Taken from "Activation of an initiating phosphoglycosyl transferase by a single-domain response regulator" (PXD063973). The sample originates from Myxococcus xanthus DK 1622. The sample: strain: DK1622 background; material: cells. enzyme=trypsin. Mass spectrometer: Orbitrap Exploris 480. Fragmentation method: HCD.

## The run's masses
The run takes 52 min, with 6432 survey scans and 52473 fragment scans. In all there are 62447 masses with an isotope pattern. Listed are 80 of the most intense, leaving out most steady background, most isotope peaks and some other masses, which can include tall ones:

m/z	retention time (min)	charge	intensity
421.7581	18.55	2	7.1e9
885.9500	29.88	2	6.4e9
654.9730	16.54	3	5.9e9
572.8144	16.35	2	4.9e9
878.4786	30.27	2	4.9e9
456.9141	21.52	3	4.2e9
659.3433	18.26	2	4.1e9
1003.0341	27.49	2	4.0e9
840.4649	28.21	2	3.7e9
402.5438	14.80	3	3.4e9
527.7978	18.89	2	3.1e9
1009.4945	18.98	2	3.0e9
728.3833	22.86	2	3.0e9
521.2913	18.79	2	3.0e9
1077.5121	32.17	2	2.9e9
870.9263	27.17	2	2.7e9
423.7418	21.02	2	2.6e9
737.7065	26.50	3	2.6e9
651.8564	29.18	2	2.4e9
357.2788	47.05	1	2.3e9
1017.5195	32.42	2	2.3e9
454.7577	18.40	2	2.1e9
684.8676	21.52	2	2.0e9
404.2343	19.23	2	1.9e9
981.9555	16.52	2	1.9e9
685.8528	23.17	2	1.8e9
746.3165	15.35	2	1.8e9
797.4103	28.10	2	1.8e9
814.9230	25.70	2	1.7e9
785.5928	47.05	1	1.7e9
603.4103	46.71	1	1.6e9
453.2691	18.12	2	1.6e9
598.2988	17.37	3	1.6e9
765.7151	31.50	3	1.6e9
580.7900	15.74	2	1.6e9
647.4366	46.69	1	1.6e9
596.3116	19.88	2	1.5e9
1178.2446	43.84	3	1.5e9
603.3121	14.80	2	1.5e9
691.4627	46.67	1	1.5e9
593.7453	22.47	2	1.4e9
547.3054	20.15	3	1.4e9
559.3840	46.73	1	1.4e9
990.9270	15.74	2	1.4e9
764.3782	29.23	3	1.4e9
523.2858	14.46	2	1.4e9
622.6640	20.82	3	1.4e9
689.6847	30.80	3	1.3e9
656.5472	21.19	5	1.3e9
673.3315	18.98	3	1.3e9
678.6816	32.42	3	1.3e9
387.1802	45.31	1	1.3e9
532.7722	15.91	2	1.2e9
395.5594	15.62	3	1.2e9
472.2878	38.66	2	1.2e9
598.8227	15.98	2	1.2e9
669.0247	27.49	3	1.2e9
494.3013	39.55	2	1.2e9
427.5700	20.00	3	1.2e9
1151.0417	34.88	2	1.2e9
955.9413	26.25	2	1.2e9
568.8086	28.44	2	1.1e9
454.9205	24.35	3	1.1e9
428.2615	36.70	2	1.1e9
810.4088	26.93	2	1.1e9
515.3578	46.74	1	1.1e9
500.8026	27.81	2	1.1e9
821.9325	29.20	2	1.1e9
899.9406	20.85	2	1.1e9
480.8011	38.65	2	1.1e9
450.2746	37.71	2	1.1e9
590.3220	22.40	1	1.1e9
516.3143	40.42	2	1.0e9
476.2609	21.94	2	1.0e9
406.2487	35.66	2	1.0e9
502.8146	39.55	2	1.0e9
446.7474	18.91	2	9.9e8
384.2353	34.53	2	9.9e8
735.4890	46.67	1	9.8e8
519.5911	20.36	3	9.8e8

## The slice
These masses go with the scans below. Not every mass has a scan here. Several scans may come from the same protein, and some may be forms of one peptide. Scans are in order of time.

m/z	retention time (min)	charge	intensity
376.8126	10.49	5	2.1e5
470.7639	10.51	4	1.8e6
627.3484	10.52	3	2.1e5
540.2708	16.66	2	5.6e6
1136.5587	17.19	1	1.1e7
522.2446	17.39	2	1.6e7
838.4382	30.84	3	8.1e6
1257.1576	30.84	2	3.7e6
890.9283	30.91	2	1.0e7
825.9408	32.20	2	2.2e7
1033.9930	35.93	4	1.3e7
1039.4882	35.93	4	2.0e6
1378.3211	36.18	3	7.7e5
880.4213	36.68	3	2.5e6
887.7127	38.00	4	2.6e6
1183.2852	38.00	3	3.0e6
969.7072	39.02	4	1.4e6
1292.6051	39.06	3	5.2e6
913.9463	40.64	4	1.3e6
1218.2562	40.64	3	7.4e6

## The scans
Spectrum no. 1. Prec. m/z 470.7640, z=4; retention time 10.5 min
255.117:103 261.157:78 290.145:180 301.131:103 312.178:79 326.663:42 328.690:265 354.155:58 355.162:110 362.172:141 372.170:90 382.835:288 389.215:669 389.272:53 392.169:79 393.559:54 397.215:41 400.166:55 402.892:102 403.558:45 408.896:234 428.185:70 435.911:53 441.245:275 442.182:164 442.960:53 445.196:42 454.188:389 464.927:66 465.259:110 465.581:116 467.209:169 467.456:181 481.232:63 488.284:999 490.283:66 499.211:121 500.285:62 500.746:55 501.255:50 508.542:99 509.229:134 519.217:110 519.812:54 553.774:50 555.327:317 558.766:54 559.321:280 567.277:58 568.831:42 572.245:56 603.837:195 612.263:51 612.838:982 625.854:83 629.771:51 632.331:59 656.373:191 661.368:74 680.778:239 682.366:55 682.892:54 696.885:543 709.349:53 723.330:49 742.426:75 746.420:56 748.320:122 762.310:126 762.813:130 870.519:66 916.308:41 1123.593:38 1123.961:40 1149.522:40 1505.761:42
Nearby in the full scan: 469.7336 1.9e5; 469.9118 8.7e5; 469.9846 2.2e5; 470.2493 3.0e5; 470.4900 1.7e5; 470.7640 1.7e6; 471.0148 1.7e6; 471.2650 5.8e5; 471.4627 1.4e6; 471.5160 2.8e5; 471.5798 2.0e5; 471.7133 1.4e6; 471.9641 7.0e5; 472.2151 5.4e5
Shortlist:
1. TRLENKKPAADPAVVDR (firm, 99%)
Source protein: Pentapeptide repeat protein (MXAN_5913, Q1CZX3)
Annotation: 290.145: y2 +DR, 389.215: y3 +V, 488.284: y4 +V, 559.321: y5 +A, 656.373: y6 +P, 328.690: y6²⁺, 500.285: b4, 742.426: b6 +NK, 870.519: b7 +K, 519.812: b9²⁺ +PA, 555.327: b10²⁺ +A, 612.838: b11²⁺ +D, 408.896: b11³⁺, 661.368: b12²⁺ +P, 441.245: b12³⁺, 696.885: b13²⁺ +A, 464.927: b13³⁺, 746.420: b14²⁺ +V, 682.366: y13-NH3²⁺, 603.837: b11-H2O²⁺, 355.162: int PAAD, 465.259: b13³⁺ iso1

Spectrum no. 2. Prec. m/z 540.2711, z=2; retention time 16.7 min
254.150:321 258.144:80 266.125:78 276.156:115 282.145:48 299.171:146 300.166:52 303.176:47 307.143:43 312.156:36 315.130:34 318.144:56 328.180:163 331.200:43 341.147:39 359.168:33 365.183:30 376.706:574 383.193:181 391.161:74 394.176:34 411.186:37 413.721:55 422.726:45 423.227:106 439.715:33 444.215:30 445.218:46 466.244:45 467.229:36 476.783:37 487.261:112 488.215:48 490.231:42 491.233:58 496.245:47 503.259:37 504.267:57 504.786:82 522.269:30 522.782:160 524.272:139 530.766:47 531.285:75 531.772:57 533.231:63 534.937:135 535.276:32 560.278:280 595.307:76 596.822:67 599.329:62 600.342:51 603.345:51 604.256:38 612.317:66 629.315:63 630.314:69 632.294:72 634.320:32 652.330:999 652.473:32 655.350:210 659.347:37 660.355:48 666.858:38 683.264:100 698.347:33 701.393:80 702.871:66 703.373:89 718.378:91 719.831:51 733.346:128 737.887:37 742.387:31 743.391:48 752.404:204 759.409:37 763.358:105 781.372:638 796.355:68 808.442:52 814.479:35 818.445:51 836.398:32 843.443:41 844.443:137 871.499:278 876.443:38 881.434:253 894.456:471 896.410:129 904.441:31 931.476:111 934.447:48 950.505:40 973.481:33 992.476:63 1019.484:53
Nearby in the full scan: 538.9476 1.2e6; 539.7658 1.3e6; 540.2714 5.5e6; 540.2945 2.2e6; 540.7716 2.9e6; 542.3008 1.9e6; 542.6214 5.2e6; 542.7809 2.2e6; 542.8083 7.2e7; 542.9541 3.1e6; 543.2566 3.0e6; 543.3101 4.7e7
Shortlist:
1. ANLEGATFEK (firm, 99%)
Source protein: Pentapeptide repeat protein (MXAN_5913, Q1CZX3)
Annotation: 276.156: y2 +EK, 423.227: y3 +F, 524.272: y4 +T, 595.307: y5 +A, 652.330: y6 +G, 781.372: y7 +E, 894.456: y8 +L, 299.171: b3 +ANL, 258.144: y2-H2O, 634.320: y6-H2O, 763.358: y7-H2O, 876.443: y8-H2O, 496.245: y9-NH3²⁺, 282.145: b3-NH3, 411.186: b4-NH3, 467.229: b5-H2O

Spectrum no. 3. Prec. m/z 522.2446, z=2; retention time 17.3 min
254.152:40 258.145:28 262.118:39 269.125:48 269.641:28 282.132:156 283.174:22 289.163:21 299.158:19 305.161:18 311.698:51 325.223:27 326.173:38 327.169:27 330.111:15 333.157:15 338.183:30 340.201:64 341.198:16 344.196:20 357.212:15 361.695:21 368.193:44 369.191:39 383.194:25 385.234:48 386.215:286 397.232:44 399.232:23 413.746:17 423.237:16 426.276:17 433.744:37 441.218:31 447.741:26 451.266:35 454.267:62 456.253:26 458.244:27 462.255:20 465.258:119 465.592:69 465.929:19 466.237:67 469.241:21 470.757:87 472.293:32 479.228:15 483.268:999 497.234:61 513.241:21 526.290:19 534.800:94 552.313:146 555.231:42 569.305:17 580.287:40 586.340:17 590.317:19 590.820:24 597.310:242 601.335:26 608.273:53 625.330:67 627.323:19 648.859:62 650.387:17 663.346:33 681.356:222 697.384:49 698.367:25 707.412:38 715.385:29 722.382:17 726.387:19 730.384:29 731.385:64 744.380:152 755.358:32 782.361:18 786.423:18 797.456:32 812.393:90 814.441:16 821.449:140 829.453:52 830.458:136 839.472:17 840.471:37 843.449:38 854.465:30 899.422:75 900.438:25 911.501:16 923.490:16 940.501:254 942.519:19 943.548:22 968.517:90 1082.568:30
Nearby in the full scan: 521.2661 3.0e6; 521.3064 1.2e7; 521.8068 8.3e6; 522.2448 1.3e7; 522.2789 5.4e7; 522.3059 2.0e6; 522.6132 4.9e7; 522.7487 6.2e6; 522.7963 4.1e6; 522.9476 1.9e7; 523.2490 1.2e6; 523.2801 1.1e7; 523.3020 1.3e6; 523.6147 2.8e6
Shortlist:
1. GSSMETLYR (good, 90%)
Source protein: Pentapeptide repeat protein (MXAN_5913, Q1CZX3)
Annotation: 338.183: y2 +YR, 451.266: y3 +L, 552.313: y4 +T, 681.356: y5 +E, 812.393: y6 +M, 899.422: y7 +S, 663.346: y5-H2O, 441.218: y7-H2O²⁺, 513.241: parent-H2O²⁺

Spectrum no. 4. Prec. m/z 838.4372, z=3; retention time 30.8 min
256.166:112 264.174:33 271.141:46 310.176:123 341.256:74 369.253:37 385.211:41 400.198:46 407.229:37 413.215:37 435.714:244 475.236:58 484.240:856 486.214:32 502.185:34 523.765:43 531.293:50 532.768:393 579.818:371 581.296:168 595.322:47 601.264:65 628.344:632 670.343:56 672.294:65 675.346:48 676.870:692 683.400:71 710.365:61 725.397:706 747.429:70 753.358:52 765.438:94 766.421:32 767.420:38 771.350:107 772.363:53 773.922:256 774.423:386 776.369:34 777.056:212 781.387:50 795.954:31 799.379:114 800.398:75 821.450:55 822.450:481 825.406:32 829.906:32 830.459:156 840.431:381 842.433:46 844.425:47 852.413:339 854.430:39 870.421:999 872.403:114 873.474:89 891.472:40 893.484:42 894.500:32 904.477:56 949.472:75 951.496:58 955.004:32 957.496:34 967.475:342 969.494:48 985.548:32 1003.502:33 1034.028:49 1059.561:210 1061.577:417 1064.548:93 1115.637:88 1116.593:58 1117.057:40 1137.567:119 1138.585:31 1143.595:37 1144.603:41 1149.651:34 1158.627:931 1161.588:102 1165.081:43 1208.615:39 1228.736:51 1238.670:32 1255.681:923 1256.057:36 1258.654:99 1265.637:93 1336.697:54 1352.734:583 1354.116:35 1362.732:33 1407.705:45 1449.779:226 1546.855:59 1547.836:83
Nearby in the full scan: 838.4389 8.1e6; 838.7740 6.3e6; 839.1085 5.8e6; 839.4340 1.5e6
Shortlist:
1. VVGLDGEEAPPPPPPPAQGITAFTR (firm, 99%)
Source protein: Pentapeptide repeat protein (MXAN_5913, Q1CZX3)
Annotation: 595.322: y5, 893.484: y8 +QGI, 1061.577: y10 +PA, 531.293: y10²⁺, 1158.627: y11 +P, 579.818: y11²⁺, 1255.681: y12 +P, 628.344: y12²⁺, 1352.734: y13 +P, 676.870: y13²⁺, 1449.779: y14 +P, 725.397: y14²⁺, 1546.855: y15 +P, 773.922: y15²⁺, 822.450: y16²⁺ +P, 256.166: b3 +VVG, 369.253: b4 +L, 670.343: b7 +DGE, 799.379: b8 +E, 870.421: b9 +A, 967.475: b10 +P, 1161.588: b12 +PP, 1238.670: y12-NH3, 852.413: b9-H2O, 949.472: b10-H2O, 341.256: a4, 385.211: int VGLD, 774.423: y15²⁺ iso1

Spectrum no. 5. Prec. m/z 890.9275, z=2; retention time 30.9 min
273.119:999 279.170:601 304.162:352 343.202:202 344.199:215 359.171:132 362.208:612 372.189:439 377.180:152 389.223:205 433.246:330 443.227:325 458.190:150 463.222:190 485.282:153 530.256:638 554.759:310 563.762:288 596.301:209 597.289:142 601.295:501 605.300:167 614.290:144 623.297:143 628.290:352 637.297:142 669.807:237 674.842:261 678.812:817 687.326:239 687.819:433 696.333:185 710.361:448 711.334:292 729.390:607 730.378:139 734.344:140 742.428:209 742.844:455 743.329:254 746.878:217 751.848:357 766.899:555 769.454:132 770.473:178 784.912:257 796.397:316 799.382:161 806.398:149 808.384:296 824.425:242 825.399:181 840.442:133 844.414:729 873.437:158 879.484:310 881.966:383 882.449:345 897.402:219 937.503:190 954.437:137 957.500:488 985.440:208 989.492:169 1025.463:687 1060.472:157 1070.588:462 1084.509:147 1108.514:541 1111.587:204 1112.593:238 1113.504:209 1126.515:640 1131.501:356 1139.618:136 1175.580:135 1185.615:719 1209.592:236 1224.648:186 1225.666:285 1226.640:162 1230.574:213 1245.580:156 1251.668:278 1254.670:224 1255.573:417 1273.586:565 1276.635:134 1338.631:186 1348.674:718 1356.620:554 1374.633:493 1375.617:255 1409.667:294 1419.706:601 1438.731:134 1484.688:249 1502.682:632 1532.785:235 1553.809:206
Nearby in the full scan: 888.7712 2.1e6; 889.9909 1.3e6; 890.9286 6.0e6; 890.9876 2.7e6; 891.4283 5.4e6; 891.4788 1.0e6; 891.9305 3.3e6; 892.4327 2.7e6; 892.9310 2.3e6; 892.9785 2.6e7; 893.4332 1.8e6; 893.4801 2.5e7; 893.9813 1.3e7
Shortlist:
1. SGQVATDHTGATFTQLF (firm, 99%)
Source protein: Pentapeptide repeat protein (MXAN_5913, Q1CZX3)
Annotation: 279.170: y2 +LF, 1338.631: y12, 1409.667: y13 +A, 273.119: b3 +SGQ, 372.189: b4 +V, 443.227: b5 +A, 897.402: b9, 954.437: b10 +G, 1025.463: b11 +A, 1126.515: b12 +T, 563.762: b12²⁺, 1273.586: b13 +F, 637.297: b13²⁺, 1374.633: b14 +T, 687.819: b14²⁺, 1502.682: b15 +Q, 751.848: b15²⁺, 808.384: b16²⁺ +L, 696.333: y13-H2O²⁺, 1108.514: b12-H2O, 554.759: b12-H2O²⁺, 1255.573: b13-H2O, 628.290: b13-H2O²⁺, 1356.620: b14-H2O, 678.812: b14-H2O²⁺, 1484.688: b15-H2O, 742.844: b15-H2O²⁺, 743.329: b15-NH3²⁺, 799.382: b16-H2O²⁺, 1245.580: a13, 359.171: int FTQ-H2O, 377.180: int FTQ

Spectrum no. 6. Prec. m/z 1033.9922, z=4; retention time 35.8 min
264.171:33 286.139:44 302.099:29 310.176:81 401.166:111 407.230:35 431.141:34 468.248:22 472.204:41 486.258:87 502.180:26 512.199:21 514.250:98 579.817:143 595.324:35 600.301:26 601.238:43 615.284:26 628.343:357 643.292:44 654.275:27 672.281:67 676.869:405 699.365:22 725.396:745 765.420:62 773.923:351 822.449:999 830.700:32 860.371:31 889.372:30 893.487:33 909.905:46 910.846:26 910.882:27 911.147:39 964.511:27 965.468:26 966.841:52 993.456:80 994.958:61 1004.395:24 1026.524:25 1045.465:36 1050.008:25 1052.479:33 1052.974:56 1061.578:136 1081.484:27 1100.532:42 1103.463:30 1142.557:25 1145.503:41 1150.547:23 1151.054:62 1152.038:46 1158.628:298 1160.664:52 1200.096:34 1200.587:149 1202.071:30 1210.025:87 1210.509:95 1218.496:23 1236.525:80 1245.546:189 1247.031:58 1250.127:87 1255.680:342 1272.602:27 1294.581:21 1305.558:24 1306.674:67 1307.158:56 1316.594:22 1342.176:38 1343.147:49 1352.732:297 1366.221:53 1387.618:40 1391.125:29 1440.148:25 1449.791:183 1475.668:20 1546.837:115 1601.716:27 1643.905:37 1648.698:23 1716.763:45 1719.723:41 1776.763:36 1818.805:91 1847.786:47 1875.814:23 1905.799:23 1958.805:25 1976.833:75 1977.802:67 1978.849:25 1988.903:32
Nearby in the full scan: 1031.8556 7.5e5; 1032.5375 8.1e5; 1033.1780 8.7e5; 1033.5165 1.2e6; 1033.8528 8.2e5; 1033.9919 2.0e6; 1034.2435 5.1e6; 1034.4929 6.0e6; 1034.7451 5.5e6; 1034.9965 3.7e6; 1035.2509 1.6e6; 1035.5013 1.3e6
Against scan 4, the neutral mass is about 1619.65 Da heavier. Shared peaks include that scan's y12²⁺, y13, y13²⁺, y14, y14²⁺, y15, y15²⁺ and y16²⁺. Moved by the same mass: scan 4's b3 to 1875.814 (b17 here), b4 to 1988.903 (b18 here).
Shortlist:
1. GLDDIEMDDVDMDRVVGLDGEEAPPPPPPPAQGITAFTR (firm, 99%)
Source protein: Pentapeptide repeat protein (MXAN_5913, Q1CZX3)
Annotation: 595.324: y5, 765.420: y7 +GI, 893.487: y8 +Q, 964.511: y9 +A, 1061.578: y10 +P, 1158.628: y11 +P, 579.817: y11²⁺, 1255.680: y12 +P, 628.343: y12²⁺, 1352.732: y13 +P, 676.869: y13²⁺, 1449.791: y14 +P, 725.396: y14²⁺, 1546.837: y15 +P, 773.923: y15²⁺, 1643.905: y16 +P, 822.449: y16²⁺, 286.139: b3 +GLD, 401.166: b4 +D, 514.250: b5 +I, 643.292: b6 +E, 889.372: b8 +MD, 1004.395: b9 +D, 1103.463: b10 +V, 1218.496: b11 +D, 1719.723: b15, 860.371: b15²⁺, 1818.805: b16 +V, 909.905: b16²⁺, 1875.814: b17 +G, 1988.903: b18 +L, 994.958: b18²⁺, 1052.479: b19²⁺ +D, 1145.503: b21²⁺ +GE, 1210.025: b22²⁺ +E, 1245.546: b23²⁺ +A, 1391.125: b26²⁺ +PPP, 1236.525: b23-H2O²⁺, 486.258: a5, 302.099: int DGE, 431.141: int DGEE, 1052.974: b19²⁺ iso1

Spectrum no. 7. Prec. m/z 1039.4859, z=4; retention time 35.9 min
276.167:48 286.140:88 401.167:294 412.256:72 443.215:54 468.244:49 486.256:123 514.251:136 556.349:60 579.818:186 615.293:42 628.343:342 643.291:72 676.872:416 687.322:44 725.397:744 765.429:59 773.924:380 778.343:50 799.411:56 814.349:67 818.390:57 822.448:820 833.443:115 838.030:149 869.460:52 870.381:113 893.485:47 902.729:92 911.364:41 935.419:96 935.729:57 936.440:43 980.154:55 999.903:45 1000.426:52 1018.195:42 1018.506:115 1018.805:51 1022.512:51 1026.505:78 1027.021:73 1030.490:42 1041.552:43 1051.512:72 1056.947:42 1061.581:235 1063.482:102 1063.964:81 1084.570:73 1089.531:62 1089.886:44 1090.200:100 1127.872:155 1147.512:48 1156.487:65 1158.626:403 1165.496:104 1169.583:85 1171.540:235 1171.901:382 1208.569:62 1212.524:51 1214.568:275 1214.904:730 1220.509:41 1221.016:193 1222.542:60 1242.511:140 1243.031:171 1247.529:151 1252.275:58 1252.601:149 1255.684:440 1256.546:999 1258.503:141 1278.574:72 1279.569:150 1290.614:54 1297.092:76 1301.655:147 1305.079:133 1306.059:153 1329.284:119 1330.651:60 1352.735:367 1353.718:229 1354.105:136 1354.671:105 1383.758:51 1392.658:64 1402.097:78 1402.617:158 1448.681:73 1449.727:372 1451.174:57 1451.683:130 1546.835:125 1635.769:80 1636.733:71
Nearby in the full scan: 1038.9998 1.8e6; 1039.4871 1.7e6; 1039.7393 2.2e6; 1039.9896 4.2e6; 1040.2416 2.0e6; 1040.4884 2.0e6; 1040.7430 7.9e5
Against scan 6, the neutral mass is about 21.97 Da heavier. Recurring here: that scan's y12, y12²⁺, y13, y13²⁺, y14²⁺, y15, y15²⁺ and y16²⁺. Moved by the same mass, divided by the ion's charge: that scan's b21²⁺ to 1156.487, b22²⁺ to 1221.016, b23²⁺ to 1256.546, b26²⁺ to 1402.097.
Shortlist:
1. GLDDIEMDDVDMDRVVGLDGEEAPPPPPPPAQGITAFTR, carrying a sodium ion in place of a proton (+21.982 Da) at an undetermined site (good, 90%)
Source protein: Pentapeptide repeat protein (MXAN_5913, Q1CZX3)
Annotation: 276.167: y2 +TR, 765.429: y7, 893.485: y8 +Q, 1061.581: y10 +PA, 1158.626: y11 +P, 579.818: y11²⁺, 1255.684: y12 +P, 628.343: y12²⁺, 1352.735: y13 +P, 676.872: y13²⁺, 725.397: y14²⁺ +P, 1546.835: y15 +P, 773.924: y15²⁺, 822.448: y16²⁺ +P, 1026.505: y20²⁺, 1089.531: y31³⁺, 1127.872: y32³⁺ +D, 1171.540: y33³⁺ +M, 1214.568: y34³⁺ +E, 1252.275: y35³⁺ +I, 1290.614: y36³⁺ +D, 286.140: b3 +GLD, 401.167: b4 +D, 514.251: b5 +I, 643.291: b6 +E, 1156.487: b21²⁺, 1221.016: b22²⁺ +E, 1256.546: b23²⁺ +A, 1402.097: b26²⁺ +PPP, 1247.529: b23-H2O²⁺, 486.256: a5, 1214.904: y34³⁺ iso1, 1252.601: y35³⁺ iso1

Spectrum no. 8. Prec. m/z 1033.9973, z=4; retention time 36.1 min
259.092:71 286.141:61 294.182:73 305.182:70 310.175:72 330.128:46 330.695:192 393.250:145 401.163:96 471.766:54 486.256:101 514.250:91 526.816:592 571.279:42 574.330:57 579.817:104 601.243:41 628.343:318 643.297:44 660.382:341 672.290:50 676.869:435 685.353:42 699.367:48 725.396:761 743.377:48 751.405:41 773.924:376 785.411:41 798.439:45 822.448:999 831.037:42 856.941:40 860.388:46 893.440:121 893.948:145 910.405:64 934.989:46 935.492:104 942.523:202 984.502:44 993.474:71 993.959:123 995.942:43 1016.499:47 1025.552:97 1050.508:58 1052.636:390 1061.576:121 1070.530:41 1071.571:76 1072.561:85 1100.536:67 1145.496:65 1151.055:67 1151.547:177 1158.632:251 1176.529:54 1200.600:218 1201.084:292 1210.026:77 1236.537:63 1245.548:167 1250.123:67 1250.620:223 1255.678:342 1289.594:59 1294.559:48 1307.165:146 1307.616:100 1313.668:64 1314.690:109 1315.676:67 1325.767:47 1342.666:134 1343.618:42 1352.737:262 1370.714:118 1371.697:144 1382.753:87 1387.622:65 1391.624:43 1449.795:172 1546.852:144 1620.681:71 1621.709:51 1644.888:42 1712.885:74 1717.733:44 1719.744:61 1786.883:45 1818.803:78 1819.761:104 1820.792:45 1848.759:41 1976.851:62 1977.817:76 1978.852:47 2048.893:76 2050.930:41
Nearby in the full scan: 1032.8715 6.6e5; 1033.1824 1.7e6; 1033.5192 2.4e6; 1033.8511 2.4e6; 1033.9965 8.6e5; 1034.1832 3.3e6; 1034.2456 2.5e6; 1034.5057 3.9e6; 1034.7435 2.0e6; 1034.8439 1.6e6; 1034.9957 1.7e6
Same precursor as scan 6 and at about the same time. Recurring here: that scan's y12²⁺, y13, y13²⁺, y14, y14²⁺, y15, y15²⁺ and y16²⁺.
Shortlist:
1. GLDDIEMDDVDMDRVVGLDGEEAPPPPPPPAQGITAFTR (good, 90%)
Source protein: Pentapeptide repeat protein (MXAN_5913, Q1CZX3)
Annotation: 1061.576: y10, 1158.632: y11 +P, 579.817: y11²⁺, 1255.678: y12 +P, 628.343: y12²⁺, 1352.737: y13 +P, 676.869: y13²⁺, 1449.795: y14 +P, 725.396: y14²⁺, 1546.852: y15 +P, 773.924: y15²⁺, 822.448: y16²⁺ +P, 286.141: b3 +GLD, 401.163: b4 +D, 514.250: b5 +I, 643.297: b6 +E, 1620.681: b14, 1719.744: b15 +V, 1818.803: b16 +V, 1145.496: b21²⁺, 1210.026: b22²⁺ +E, 1245.548: b23²⁺ +A, 1236.537: b23-H2O²⁺, 486.256: a5, 259.092: int EE, 330.128: int DDV

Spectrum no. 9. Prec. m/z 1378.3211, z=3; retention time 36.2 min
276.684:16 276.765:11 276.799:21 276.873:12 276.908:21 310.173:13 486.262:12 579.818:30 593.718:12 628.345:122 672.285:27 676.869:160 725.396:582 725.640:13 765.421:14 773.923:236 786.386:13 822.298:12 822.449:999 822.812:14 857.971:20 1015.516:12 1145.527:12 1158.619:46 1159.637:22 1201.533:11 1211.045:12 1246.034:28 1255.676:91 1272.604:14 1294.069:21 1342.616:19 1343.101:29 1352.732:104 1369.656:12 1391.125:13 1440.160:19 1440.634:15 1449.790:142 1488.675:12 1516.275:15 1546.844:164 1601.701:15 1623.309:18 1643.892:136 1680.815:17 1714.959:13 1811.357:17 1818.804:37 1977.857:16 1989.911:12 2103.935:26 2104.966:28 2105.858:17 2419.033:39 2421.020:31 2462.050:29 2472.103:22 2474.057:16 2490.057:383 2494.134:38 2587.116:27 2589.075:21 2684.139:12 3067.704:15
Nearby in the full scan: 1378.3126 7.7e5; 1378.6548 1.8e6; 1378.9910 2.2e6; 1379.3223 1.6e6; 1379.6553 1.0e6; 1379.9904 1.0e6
Same neutral mass as scan 6, at another charge and at about the same time. Recurring here: that scan's y13, y13²⁺, y14, y14²⁺, y15, y15²⁺, y16 and y16²⁺.
Shortlist:
1. GLDDIEMDDVDMDRVVGLDGEEAPPPPPPPAQGITAFTR (good, 90%)
Source protein: Pentapeptide repeat protein (MXAN_5913, Q1CZX3)
Annotation: 765.421: y7, 1158.619: y11, 579.818: y11²⁺, 1255.676: y12 +P, 628.345: y12²⁺, 1352.732: y13 +P, 676.869: y13²⁺, 1449.790: y14 +P, 725.396: y14²⁺, 1546.844: y15 +P, 773.923: y15²⁺, 1643.892: y16 +P, 822.449: y16²⁺, 1714.959: y17 +A, 857.971: y17²⁺, 1015.516: y20²⁺ +GEE, 1818.804: b16, 2103.935: b19 +GLD, 2419.033: b22 +GEE, 2490.057: b23 +A, 2587.116: b24 +P, 1294.069: b24²⁺, 2684.139: b25 +P, 1391.125: b26²⁺ +P, 2472.103: b23-H2O, 1811.357: b35-H2O²⁺

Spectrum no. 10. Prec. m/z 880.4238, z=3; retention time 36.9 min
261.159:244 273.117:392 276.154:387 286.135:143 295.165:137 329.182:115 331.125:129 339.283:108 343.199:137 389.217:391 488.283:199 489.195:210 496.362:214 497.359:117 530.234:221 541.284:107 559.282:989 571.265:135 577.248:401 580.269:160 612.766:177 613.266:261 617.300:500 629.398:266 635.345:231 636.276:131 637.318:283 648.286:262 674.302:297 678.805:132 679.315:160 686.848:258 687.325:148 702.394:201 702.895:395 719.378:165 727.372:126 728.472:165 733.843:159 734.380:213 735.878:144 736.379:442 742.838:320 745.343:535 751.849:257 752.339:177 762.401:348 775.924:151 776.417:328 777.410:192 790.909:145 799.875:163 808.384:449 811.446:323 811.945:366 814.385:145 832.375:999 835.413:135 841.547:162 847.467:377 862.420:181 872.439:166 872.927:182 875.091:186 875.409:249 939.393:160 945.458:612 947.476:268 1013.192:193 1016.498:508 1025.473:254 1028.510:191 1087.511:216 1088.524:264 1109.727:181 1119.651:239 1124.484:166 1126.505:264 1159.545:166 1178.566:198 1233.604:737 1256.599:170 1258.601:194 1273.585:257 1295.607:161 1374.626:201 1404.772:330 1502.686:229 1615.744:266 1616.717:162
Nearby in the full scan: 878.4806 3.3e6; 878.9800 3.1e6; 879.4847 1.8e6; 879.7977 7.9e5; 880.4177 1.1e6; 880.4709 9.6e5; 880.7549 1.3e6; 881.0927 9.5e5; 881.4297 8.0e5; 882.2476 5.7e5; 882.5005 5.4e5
Against scan 5, the neutral mass is about 858.41 Da heavier. Shared peaks include that scan's b3, b11, b12, b13, b14, b15, b15²⁺ and b16²⁺.
Shortlist:
1. SGQVATDHTGATFTQLFSANTDLSGL (good, 90%)
Source protein: Pentapeptide repeat protein (MXAN_5913, Q1CZX3)
Annotation: 276.154: y3 +SGL, 273.117: b3 +SGQ, 1025.473: b11, 1126.505: b12 +T, 1273.585: b13 +F, 1374.626: b14 +T, 1502.686: b15 +Q, 751.849: b15²⁺, 1615.744: b16 +L, 808.384: b16²⁺, 678.805: b14-H2O²⁺, 679.315: b14-NH3²⁺, 742.838: b15-H2O²⁺, 799.875: b16-NH3²⁺, 872.927: b17-H2O²⁺

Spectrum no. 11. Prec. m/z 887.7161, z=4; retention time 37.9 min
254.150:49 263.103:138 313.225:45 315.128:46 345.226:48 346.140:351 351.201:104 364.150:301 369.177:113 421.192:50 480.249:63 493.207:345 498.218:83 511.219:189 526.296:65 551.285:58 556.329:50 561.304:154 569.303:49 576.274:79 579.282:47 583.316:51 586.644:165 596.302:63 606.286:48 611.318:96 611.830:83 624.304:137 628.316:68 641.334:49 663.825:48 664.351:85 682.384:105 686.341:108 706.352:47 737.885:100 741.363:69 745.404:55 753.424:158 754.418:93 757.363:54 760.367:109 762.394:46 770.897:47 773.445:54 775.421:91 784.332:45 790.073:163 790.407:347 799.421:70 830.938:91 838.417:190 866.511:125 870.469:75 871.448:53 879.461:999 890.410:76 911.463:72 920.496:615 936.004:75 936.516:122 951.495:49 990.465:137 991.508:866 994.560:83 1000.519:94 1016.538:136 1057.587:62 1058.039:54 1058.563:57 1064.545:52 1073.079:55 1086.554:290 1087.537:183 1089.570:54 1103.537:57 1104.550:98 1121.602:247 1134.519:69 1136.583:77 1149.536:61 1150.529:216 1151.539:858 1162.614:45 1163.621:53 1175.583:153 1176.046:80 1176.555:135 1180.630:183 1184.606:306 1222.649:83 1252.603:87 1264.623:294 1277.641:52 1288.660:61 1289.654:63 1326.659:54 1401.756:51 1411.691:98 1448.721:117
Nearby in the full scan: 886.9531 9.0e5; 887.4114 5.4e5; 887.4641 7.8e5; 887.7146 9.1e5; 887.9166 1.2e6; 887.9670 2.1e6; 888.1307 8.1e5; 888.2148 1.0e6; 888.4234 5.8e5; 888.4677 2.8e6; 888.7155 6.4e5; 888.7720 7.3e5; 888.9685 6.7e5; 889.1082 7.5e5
Shortlist:
1. ALGVQAAAALQGEPVGDELPPFRPQDPPGSLFFR (good, 90%)
Source protein: Pentapeptide repeat protein (MXAN_5913, Q1CZX3)
Annotation: 920.496: y8, 830.938: y14²⁺, 879.461: y15²⁺ +P, 586.644: y15³⁺, 936.004: y16²⁺ +L, 1000.519: y17²⁺ +E, 1058.039: y18²⁺ +D, 1086.554: y19²⁺ +G, 1184.606: y21²⁺ +PV, 790.073: y21³⁺, 1277.641: y23²⁺ +GE, 682.384: b8, 753.424: b9 +A, 866.511: b10 +L, 994.560: b11 +Q, 1180.630: b13 +GE, 991.508: y17-H2O²⁺, 1162.614: b13-H2O, 1163.621: b13-NH3, 254.150: int PVG, 315.128: int QGE, 369.177: int PVGD, 498.218: int PVGDE, 741.363: int PFRPQD, 790.407: y21³⁺ iso1
Looks chimeric with: DFTFIC[Carbamidomethyl]PTEIAEFGK/2 at m/z 887.92, with 263.103: b2, 351.201: y3, 364.150: b3, 480.249: y4, 511.219: b4, 551.285: y5, 624.304: b5, 784.332: b6, 1151.539: y10, 1264.623: y11, 1411.691: y12

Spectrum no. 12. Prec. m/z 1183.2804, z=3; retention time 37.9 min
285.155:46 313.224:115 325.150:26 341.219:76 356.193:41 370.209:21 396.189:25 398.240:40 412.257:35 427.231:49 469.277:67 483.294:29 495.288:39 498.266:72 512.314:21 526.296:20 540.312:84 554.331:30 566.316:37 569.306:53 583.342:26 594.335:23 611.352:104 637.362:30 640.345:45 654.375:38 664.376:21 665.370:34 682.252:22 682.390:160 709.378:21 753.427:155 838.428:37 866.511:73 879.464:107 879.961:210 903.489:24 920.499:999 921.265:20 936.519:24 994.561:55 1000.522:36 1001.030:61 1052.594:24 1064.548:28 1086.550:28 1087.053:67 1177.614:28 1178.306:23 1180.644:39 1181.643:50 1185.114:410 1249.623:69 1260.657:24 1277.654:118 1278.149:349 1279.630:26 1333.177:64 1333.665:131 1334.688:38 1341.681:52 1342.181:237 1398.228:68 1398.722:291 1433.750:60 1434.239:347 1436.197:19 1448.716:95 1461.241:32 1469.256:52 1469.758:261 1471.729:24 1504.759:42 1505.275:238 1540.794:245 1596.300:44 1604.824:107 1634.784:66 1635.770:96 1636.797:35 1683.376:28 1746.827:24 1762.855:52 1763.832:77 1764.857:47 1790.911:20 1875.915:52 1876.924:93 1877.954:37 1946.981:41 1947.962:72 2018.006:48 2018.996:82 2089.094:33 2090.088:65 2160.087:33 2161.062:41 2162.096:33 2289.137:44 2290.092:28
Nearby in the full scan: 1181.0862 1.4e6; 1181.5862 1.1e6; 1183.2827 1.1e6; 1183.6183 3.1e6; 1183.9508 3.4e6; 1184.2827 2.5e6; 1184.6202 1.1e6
The same neutral mass as scan 11, at another charge and at about the same time. Recurring here: that scan's b10, b11, b13, y8, y15²⁺, y17²⁺, y19²⁺ and y23²⁺.
Shortlist:
1. ALGVQAAAALQGEPVGDELPPFRPQDPPGSLFFR (good, 90%)
Source protein: Pentapeptide repeat protein (MXAN_5913, Q1CZX3)
Annotation: 920.499: y8, 1260.657: y11 +PQD, 879.464: y15²⁺, 1000.522: y17²⁺ +EL, 1086.550: y19²⁺ +GD, 1277.654: y23²⁺, 1341.681: y24²⁺ +Q, 1398.228: y25²⁺ +L, 1469.256: y27²⁺ +AA, 1504.759: y28²⁺ +A, 341.219: b4, 469.277: b5 +Q, 540.312: b6 +A, 611.352: b7 +A, 682.390: b8 +A, 753.427: b9 +A, 866.511: b10 +L, 994.561: b11 +Q, 1180.644: b13 +GE, 1433.750: b16 +PVG, 1790.911: b19 +DEL, 709.378: y6-NH3, 903.489: y8-NH3, 1398.722: y12-H2O, 1333.177: y24-NH3²⁺, 594.335: b7-NH3, 664.376: b8-H2O, 665.370: b8-NH3, 1604.824: b32-H2O²⁺, 313.224: a4, 1177.614: parent-NH3³⁺, 285.155: int GVQ, 356.193: int GVQA, 370.209: int VQAA, 398.240: int LGVQ, 879.961: y15²⁺ iso1, 1001.030: y17²⁺ iso1, 1087.053: y19²⁺ iso1, 1181.643: b13 iso1, 1278.149: y23²⁺ iso1

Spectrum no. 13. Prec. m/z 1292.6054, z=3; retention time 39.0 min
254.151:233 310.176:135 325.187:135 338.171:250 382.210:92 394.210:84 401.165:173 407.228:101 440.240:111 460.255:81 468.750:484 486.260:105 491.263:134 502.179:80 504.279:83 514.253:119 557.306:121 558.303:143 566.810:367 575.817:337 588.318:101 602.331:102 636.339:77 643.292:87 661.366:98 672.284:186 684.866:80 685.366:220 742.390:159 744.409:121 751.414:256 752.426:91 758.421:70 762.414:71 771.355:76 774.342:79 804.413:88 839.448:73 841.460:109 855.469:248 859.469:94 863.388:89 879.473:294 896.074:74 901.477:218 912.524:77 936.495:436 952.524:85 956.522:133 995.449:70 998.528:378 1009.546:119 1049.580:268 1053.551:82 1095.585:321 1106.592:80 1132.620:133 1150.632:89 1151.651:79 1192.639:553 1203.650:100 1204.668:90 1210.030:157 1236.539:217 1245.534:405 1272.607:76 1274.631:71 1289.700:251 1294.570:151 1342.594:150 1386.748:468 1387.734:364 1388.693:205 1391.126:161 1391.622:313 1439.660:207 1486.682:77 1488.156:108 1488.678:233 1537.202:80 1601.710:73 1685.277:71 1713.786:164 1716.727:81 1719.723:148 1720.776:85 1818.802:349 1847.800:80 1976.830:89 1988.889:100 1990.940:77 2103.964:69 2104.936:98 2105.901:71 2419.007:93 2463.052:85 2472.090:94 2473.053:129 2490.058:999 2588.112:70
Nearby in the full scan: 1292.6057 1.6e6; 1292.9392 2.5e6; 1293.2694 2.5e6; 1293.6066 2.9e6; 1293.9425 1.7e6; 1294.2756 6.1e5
Relative to scan 6, this peptide measures about 257.15 Da lighter. Recurring here: scan 6's b5, b6, b15, b16, b18, b22²⁺, b23²⁺ and b26²⁺. Shifted by that mass: scan 6's y5 to 338.171 (y3 here), y8 to 636.339 (y6 here), y11 to 901.477 (y9 here), y12 to 998.528 (y10 here), y13 to 1095.585 (y11 here).
Shortlist:
1. GLDDIEMDDVDMDRVVGLDGEEAPPPPPPPAQGITAF (good, 90%)
Source protein: Pentapeptide repeat protein (MXAN_5913, Q1CZX3)
Annotation: 338.171: y3 +TAF, 636.339: y6 +QGI, 804.413: y8 +PA, 901.477: y9 +P, 998.528: y10 +P, 1095.585: y11 +P, 1192.639: y12 +P, 1289.700: y13 +P, 1386.748: y14 +P, 401.165: b4, 514.253: b5 +I, 643.292: b6 +E, 774.342: b7 +M, 1719.723: b15, 1818.802: b16 +V, 1988.889: b18 +GL, 2419.007: b22, 1210.030: b22²⁺, 2490.058: b23 +A, 1245.534: b23²⁺, 1342.594: b25²⁺ +PP, 1391.126: b26²⁺ +P, 1439.660: b27²⁺ +P, 1488.156: b28²⁺ +P, 2472.090: b23-H2O, 2473.053: b23-NH3, 1236.539: b23-H2O²⁺, 486.260: a5, 394.210: int PPAQ, 460.255: int PPPPA, 491.263: int PPPAQ, 557.306: int PPPPPA, 588.318: int PPPPAQ, 1391.622: b26²⁺ iso1

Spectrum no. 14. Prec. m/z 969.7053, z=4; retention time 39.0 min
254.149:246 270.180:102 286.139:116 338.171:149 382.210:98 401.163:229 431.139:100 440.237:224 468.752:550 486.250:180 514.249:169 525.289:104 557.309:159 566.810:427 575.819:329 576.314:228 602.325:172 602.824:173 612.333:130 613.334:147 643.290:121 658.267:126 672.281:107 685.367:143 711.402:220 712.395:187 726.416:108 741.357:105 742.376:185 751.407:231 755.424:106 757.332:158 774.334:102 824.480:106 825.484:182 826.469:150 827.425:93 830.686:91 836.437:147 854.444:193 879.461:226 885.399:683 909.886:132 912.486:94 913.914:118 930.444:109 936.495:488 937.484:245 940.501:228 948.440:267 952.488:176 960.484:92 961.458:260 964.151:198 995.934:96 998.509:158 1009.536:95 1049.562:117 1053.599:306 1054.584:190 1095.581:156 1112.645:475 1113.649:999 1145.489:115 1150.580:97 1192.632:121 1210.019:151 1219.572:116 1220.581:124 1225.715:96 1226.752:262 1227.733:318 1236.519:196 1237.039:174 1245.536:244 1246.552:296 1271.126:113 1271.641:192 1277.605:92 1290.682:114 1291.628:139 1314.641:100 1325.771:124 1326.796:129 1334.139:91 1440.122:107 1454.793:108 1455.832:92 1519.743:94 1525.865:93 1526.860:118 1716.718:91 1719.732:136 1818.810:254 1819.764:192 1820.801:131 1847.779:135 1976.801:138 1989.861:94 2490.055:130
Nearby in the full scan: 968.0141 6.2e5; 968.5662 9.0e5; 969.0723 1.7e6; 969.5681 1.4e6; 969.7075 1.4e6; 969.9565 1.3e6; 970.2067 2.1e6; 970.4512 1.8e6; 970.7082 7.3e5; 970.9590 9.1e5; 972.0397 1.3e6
Same neutral mass as scan 13, in a different charge state and at about the same time. The peaks in common include scan 13's b15, b16, b22²⁺, b23, b23²⁺, y3, y11 and y12.
Shortlist:
1. GLDDIEMDDVDMDRVVGLDGEEAPPPPPPPAQGITAF (good, 90%)
Source protein: Pentapeptide repeat protein (MXAN_5913, Q1CZX3)
Annotation: 338.171: y3 +TAF, 1095.581: y11, 1192.632: y12 +P, 286.139: b3 +GLD, 401.163: b4 +D, 514.249: b5 +I, 643.290: b6 +E, 774.334: b7 +M, 1719.732: b15, 1818.810: b16 +V, 909.886: b16²⁺, 1145.489: b21²⁺, 1210.019: b22²⁺ +E, 2490.055: b23 +A, 1245.536: b23²⁺, 1236.519: b23-H2O²⁺, 1237.039: b23-NH3²⁺

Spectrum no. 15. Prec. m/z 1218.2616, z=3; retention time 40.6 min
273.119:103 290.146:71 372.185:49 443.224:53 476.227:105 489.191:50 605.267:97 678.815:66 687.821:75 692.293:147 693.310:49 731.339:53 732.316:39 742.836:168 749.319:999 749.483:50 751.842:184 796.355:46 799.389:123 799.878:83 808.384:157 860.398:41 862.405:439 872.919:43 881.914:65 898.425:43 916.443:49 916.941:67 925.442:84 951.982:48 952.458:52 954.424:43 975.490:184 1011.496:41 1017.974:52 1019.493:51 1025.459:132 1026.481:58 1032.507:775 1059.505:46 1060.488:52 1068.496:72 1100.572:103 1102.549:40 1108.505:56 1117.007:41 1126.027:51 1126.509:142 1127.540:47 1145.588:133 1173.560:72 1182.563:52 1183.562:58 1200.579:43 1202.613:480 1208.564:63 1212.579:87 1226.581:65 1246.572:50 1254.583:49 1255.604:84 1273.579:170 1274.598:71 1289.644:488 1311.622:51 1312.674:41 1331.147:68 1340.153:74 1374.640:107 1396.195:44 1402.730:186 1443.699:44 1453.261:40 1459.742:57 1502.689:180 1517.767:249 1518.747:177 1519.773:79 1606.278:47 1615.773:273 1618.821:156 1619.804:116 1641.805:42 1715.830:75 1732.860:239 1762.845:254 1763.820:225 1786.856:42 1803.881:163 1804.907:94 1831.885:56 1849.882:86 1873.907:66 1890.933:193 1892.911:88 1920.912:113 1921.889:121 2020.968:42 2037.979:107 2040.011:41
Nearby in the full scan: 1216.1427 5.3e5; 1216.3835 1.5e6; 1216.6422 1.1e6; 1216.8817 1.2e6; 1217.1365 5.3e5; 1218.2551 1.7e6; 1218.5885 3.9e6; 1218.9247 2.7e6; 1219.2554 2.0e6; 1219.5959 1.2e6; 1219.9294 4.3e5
Compared with scan 10, the neutral mass is about 1013.51 Da heavier. The peaks in common include that scan's b11, b12, b13, b14, b15, b15²⁺, b16 and b16²⁺. Shifted by that mass: that scan's y3 to 1289.644 (y12 here).
Shortlist:
1. SGQVATDHTGATFTQLFSANTDLSGLGLIGSEWDR (good, 90%)
Source protein: Pentapeptide repeat protein (MXAN_5913, Q1CZX3)
Annotation: 290.146: y2 +DR, 476.227: y3 +W, 605.267: y4 +E, 692.293: y5 +S, 749.319: y6 +G, 862.405: y7 +I, 975.490: y8 +L, 1032.507: y9 +G, 1145.588: y10 +L, 1202.613: y11 +G, 1289.644: y12 +S, 1402.730: y13 +L, 1517.767: y14 +D, 1618.821: y15 +T, 1732.860: y16 +N, 1803.881: y17 +A, 1890.933: y18 +S, 2037.979: y19 +F, 1019.493: y19²⁺, 273.119: b3 +SGQ, 372.185: b4 +V, 443.224: b5 +A, 796.355: b8 +TDH, 954.424: b10 +TG, 1025.459: b11 +A, 1126.509: b12 +T, 1273.579: b13 +F, 1374.640: b14 +T, 687.821: b14²⁺, 1502.689: b15 +Q, 751.842: b15²⁺, 1615.773: b16 +L, 808.384: b16²⁺, 1762.845: b17 +F, 881.914: b17²⁺, 1849.882: b18 +S, 925.442: b18²⁺, 1920.912: b19 +A, 1017.974: b20²⁺ +N, 1068.496: b21²⁺ +T, 1126.027: b22²⁺ +D, 1182.563: b23²⁺ +L, 1254.583: b25²⁺ +SG, 1396.195: b28²⁺ +LGL, 1715.830: y16-NH3, 1786.856: y17-NH3, 1873.907: y18-NH3, 2020.968: y19-NH3, 1255.604: y23-NH3²⁺, 1108.505: b12-H2O, 678.815: b14-H2O²⁺, 742.836: b15-H2O²⁺, 799.389: b16-H2O²⁺, 799.878: b16-NH3²⁺, 872.919: b17-H2O²⁺, 1831.885: b18-H2O, 916.443: b18-H2O²⁺, 916.941: b18-NH3²⁺, 952.458: b19-NH3²⁺, 1059.505: b21-H2O²⁺, 1117.007: b22-H2O²⁺, 1173.560: b23-H2O²⁺, 1331.147: b27-NH3²⁺, 1443.699: b29-H2O²⁺, 1892.911: a19, 1212.579: parent-NH3³⁺

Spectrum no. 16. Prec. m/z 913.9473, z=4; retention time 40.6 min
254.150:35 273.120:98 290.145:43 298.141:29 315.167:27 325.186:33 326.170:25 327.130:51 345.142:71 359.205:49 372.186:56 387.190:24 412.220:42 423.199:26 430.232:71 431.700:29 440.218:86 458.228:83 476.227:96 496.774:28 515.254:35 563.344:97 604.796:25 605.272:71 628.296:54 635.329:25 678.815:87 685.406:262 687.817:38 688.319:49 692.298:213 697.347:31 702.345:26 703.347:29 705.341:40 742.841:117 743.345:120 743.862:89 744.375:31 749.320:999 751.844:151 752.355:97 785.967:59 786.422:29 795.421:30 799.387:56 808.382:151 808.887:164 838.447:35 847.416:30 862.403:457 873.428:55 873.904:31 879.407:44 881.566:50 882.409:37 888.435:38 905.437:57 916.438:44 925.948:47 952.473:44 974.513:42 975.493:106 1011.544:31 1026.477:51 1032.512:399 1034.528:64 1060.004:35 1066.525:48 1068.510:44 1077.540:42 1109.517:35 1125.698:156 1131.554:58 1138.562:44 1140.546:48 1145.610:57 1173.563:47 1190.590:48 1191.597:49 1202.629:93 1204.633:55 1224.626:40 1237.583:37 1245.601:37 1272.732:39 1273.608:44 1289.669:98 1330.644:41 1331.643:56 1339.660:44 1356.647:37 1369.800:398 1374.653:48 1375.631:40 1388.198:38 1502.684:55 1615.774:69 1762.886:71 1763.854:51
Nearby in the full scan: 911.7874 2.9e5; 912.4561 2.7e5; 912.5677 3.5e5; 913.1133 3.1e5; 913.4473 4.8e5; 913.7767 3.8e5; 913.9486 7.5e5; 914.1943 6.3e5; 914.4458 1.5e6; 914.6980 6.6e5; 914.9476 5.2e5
The same neutral mass as scan 15, at another charge and at about the same time. The peaks in common include that scan's y5, y6, y7, y8, y9, y10, y11 and y12.
Shortlist:
1. SGQVATDHTGATFTQLFSANTDLSGLGLIGSEWDR (firm, 99%)
Source protein: Pentapeptide repeat protein (MXAN_5913, Q1CZX3)
Annotation: 290.145: y2 +DR, 476.227: y3 +W, 605.272: y4 +E, 692.298: y5 +S, 749.320: y6 +G, 862.403: y7 +I, 431.700: y7²⁺, 975.493: y8 +L, 1032.512: y9 +G, 1145.610: y10 +L, 1202.629: y11 +G, 1289.669: y12 +S, 1190.590: y22²⁺, 273.120: b3 +SGQ, 372.186: b4 +V, 1374.653: b14, 687.817: b14²⁺, 1502.684: b15 +Q, 751.844: b15²⁺, 1615.774: b16 +L, 808.382: b16²⁺, 1068.510: b21²⁺, 1339.660: b27²⁺, 423.199: y7-NH3²⁺, 1131.554: y21-NH3²⁺, 879.407: b9-H2O, 628.296: b13-H2O²⁺, 678.815: b14-H2O²⁺, 742.841: b15-H2O²⁺, 743.345: b15-NH3²⁺, 799.387: b16-H2O²⁺, 916.438: b18-H2O²⁺, 1060.004: b21-NH3²⁺, 1173.563: b23-H2O²⁺, 1245.601: b25-H2O²⁺, 1330.644: b27-H2O²⁺, 315.167: int SGLG, 387.190: int VATD, 688.319: b14²⁺ iso1, 808.887: b16²⁺ iso1

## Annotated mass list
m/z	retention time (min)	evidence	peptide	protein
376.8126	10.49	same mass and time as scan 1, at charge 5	TRLENKKPAADPAVVDR	Pentapeptide repeat protein (Q1CZX3)
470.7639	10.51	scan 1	TRLENKKPAADPAVVDR	Pentapeptide repeat protein (Q1CZX3)
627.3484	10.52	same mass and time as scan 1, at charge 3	TRLENKKPAADPAVVDR	Pentapeptide repeat protein (Q1CZX3)
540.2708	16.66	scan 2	ANLEGATFEK	Pentapeptide repeat protein (Q1CZX3)
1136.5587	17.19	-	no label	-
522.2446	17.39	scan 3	GSSMETLYR	Pentapeptide repeat protein (Q1CZX3)
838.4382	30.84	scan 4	VVGLDGEEAPPPPPPPAQGITAFTR	Pentapeptide repeat protein (Q1CZX3)
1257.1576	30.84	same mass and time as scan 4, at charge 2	VVGLDGEEAPPPPPPPAQGITAFTR	Pentapeptide repeat protein (Q1CZX3)
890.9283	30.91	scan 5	SGQVATDHTGATFTQLF	Pentapeptide repeat protein (Q1CZX3)
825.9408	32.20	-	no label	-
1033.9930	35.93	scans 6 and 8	GLDDIEMDDVDMDRVVGLDGEEAPPPPPPPAQGITAFTR	Pentapeptide repeat protein (Q1CZX3)
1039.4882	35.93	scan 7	GLDDIEMDDVDMDRVVGLDGEEAPPPPPPPAQGITAFTR with a sodium ion in place of a proton (+21.982 Da); the site is not settled	Pentapeptide repeat protein (Q1CZX3)
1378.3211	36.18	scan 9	GLDDIEMDDVDMDRVVGLDGEEAPPPPPPPAQGITAFTR	Pentapeptide repeat protein (Q1CZX3)
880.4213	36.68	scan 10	SGQVATDHTGATFTQLFSANTDLSGL	Pentapeptide repeat protein (Q1CZX3)
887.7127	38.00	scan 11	ALGVQAAAALQGEPVGDELPPFRPQDPPGSLFFR	Pentapeptide repeat protein (Q1CZX3)
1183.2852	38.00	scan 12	ALGVQAAAALQGEPVGDELPPFRPQDPPGSLFFR	Pentapeptide repeat protein (Q1CZX3)
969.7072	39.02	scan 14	GLDDIEMDDVDMDRVVGLDGEEAPPPPPPPAQGITAF	Pentapeptide repeat protein (Q1CZX3)
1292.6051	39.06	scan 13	GLDDIEMDDVDMDRVVGLDGEEAPPPPPPPAQGITAF	Pentapeptide repeat protein (Q1CZX3)
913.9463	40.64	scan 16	SGQVATDHTGATFTQLFSANTDLSGLGLIGSEWDR	Pentapeptide repeat protein (Q1CZX3)
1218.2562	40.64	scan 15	SGQVATDHTGATFTQLFSANTDLSGLGLIGSEWDR	Pentapeptide repeat protein (Q1CZX3)

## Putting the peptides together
- Scans 1, 2, 3, 4, 5, 6, 7, 8, 9, 10, 11, 12, 13, 14, 15 and 16: 10 peptides of Pentapeptide repeat protein (MXAN_5913, Q1CZX3). These scans cover residues 38-72, 103-112, 125-163, 169-202, 231-239 and 244-260 of its 502 residues.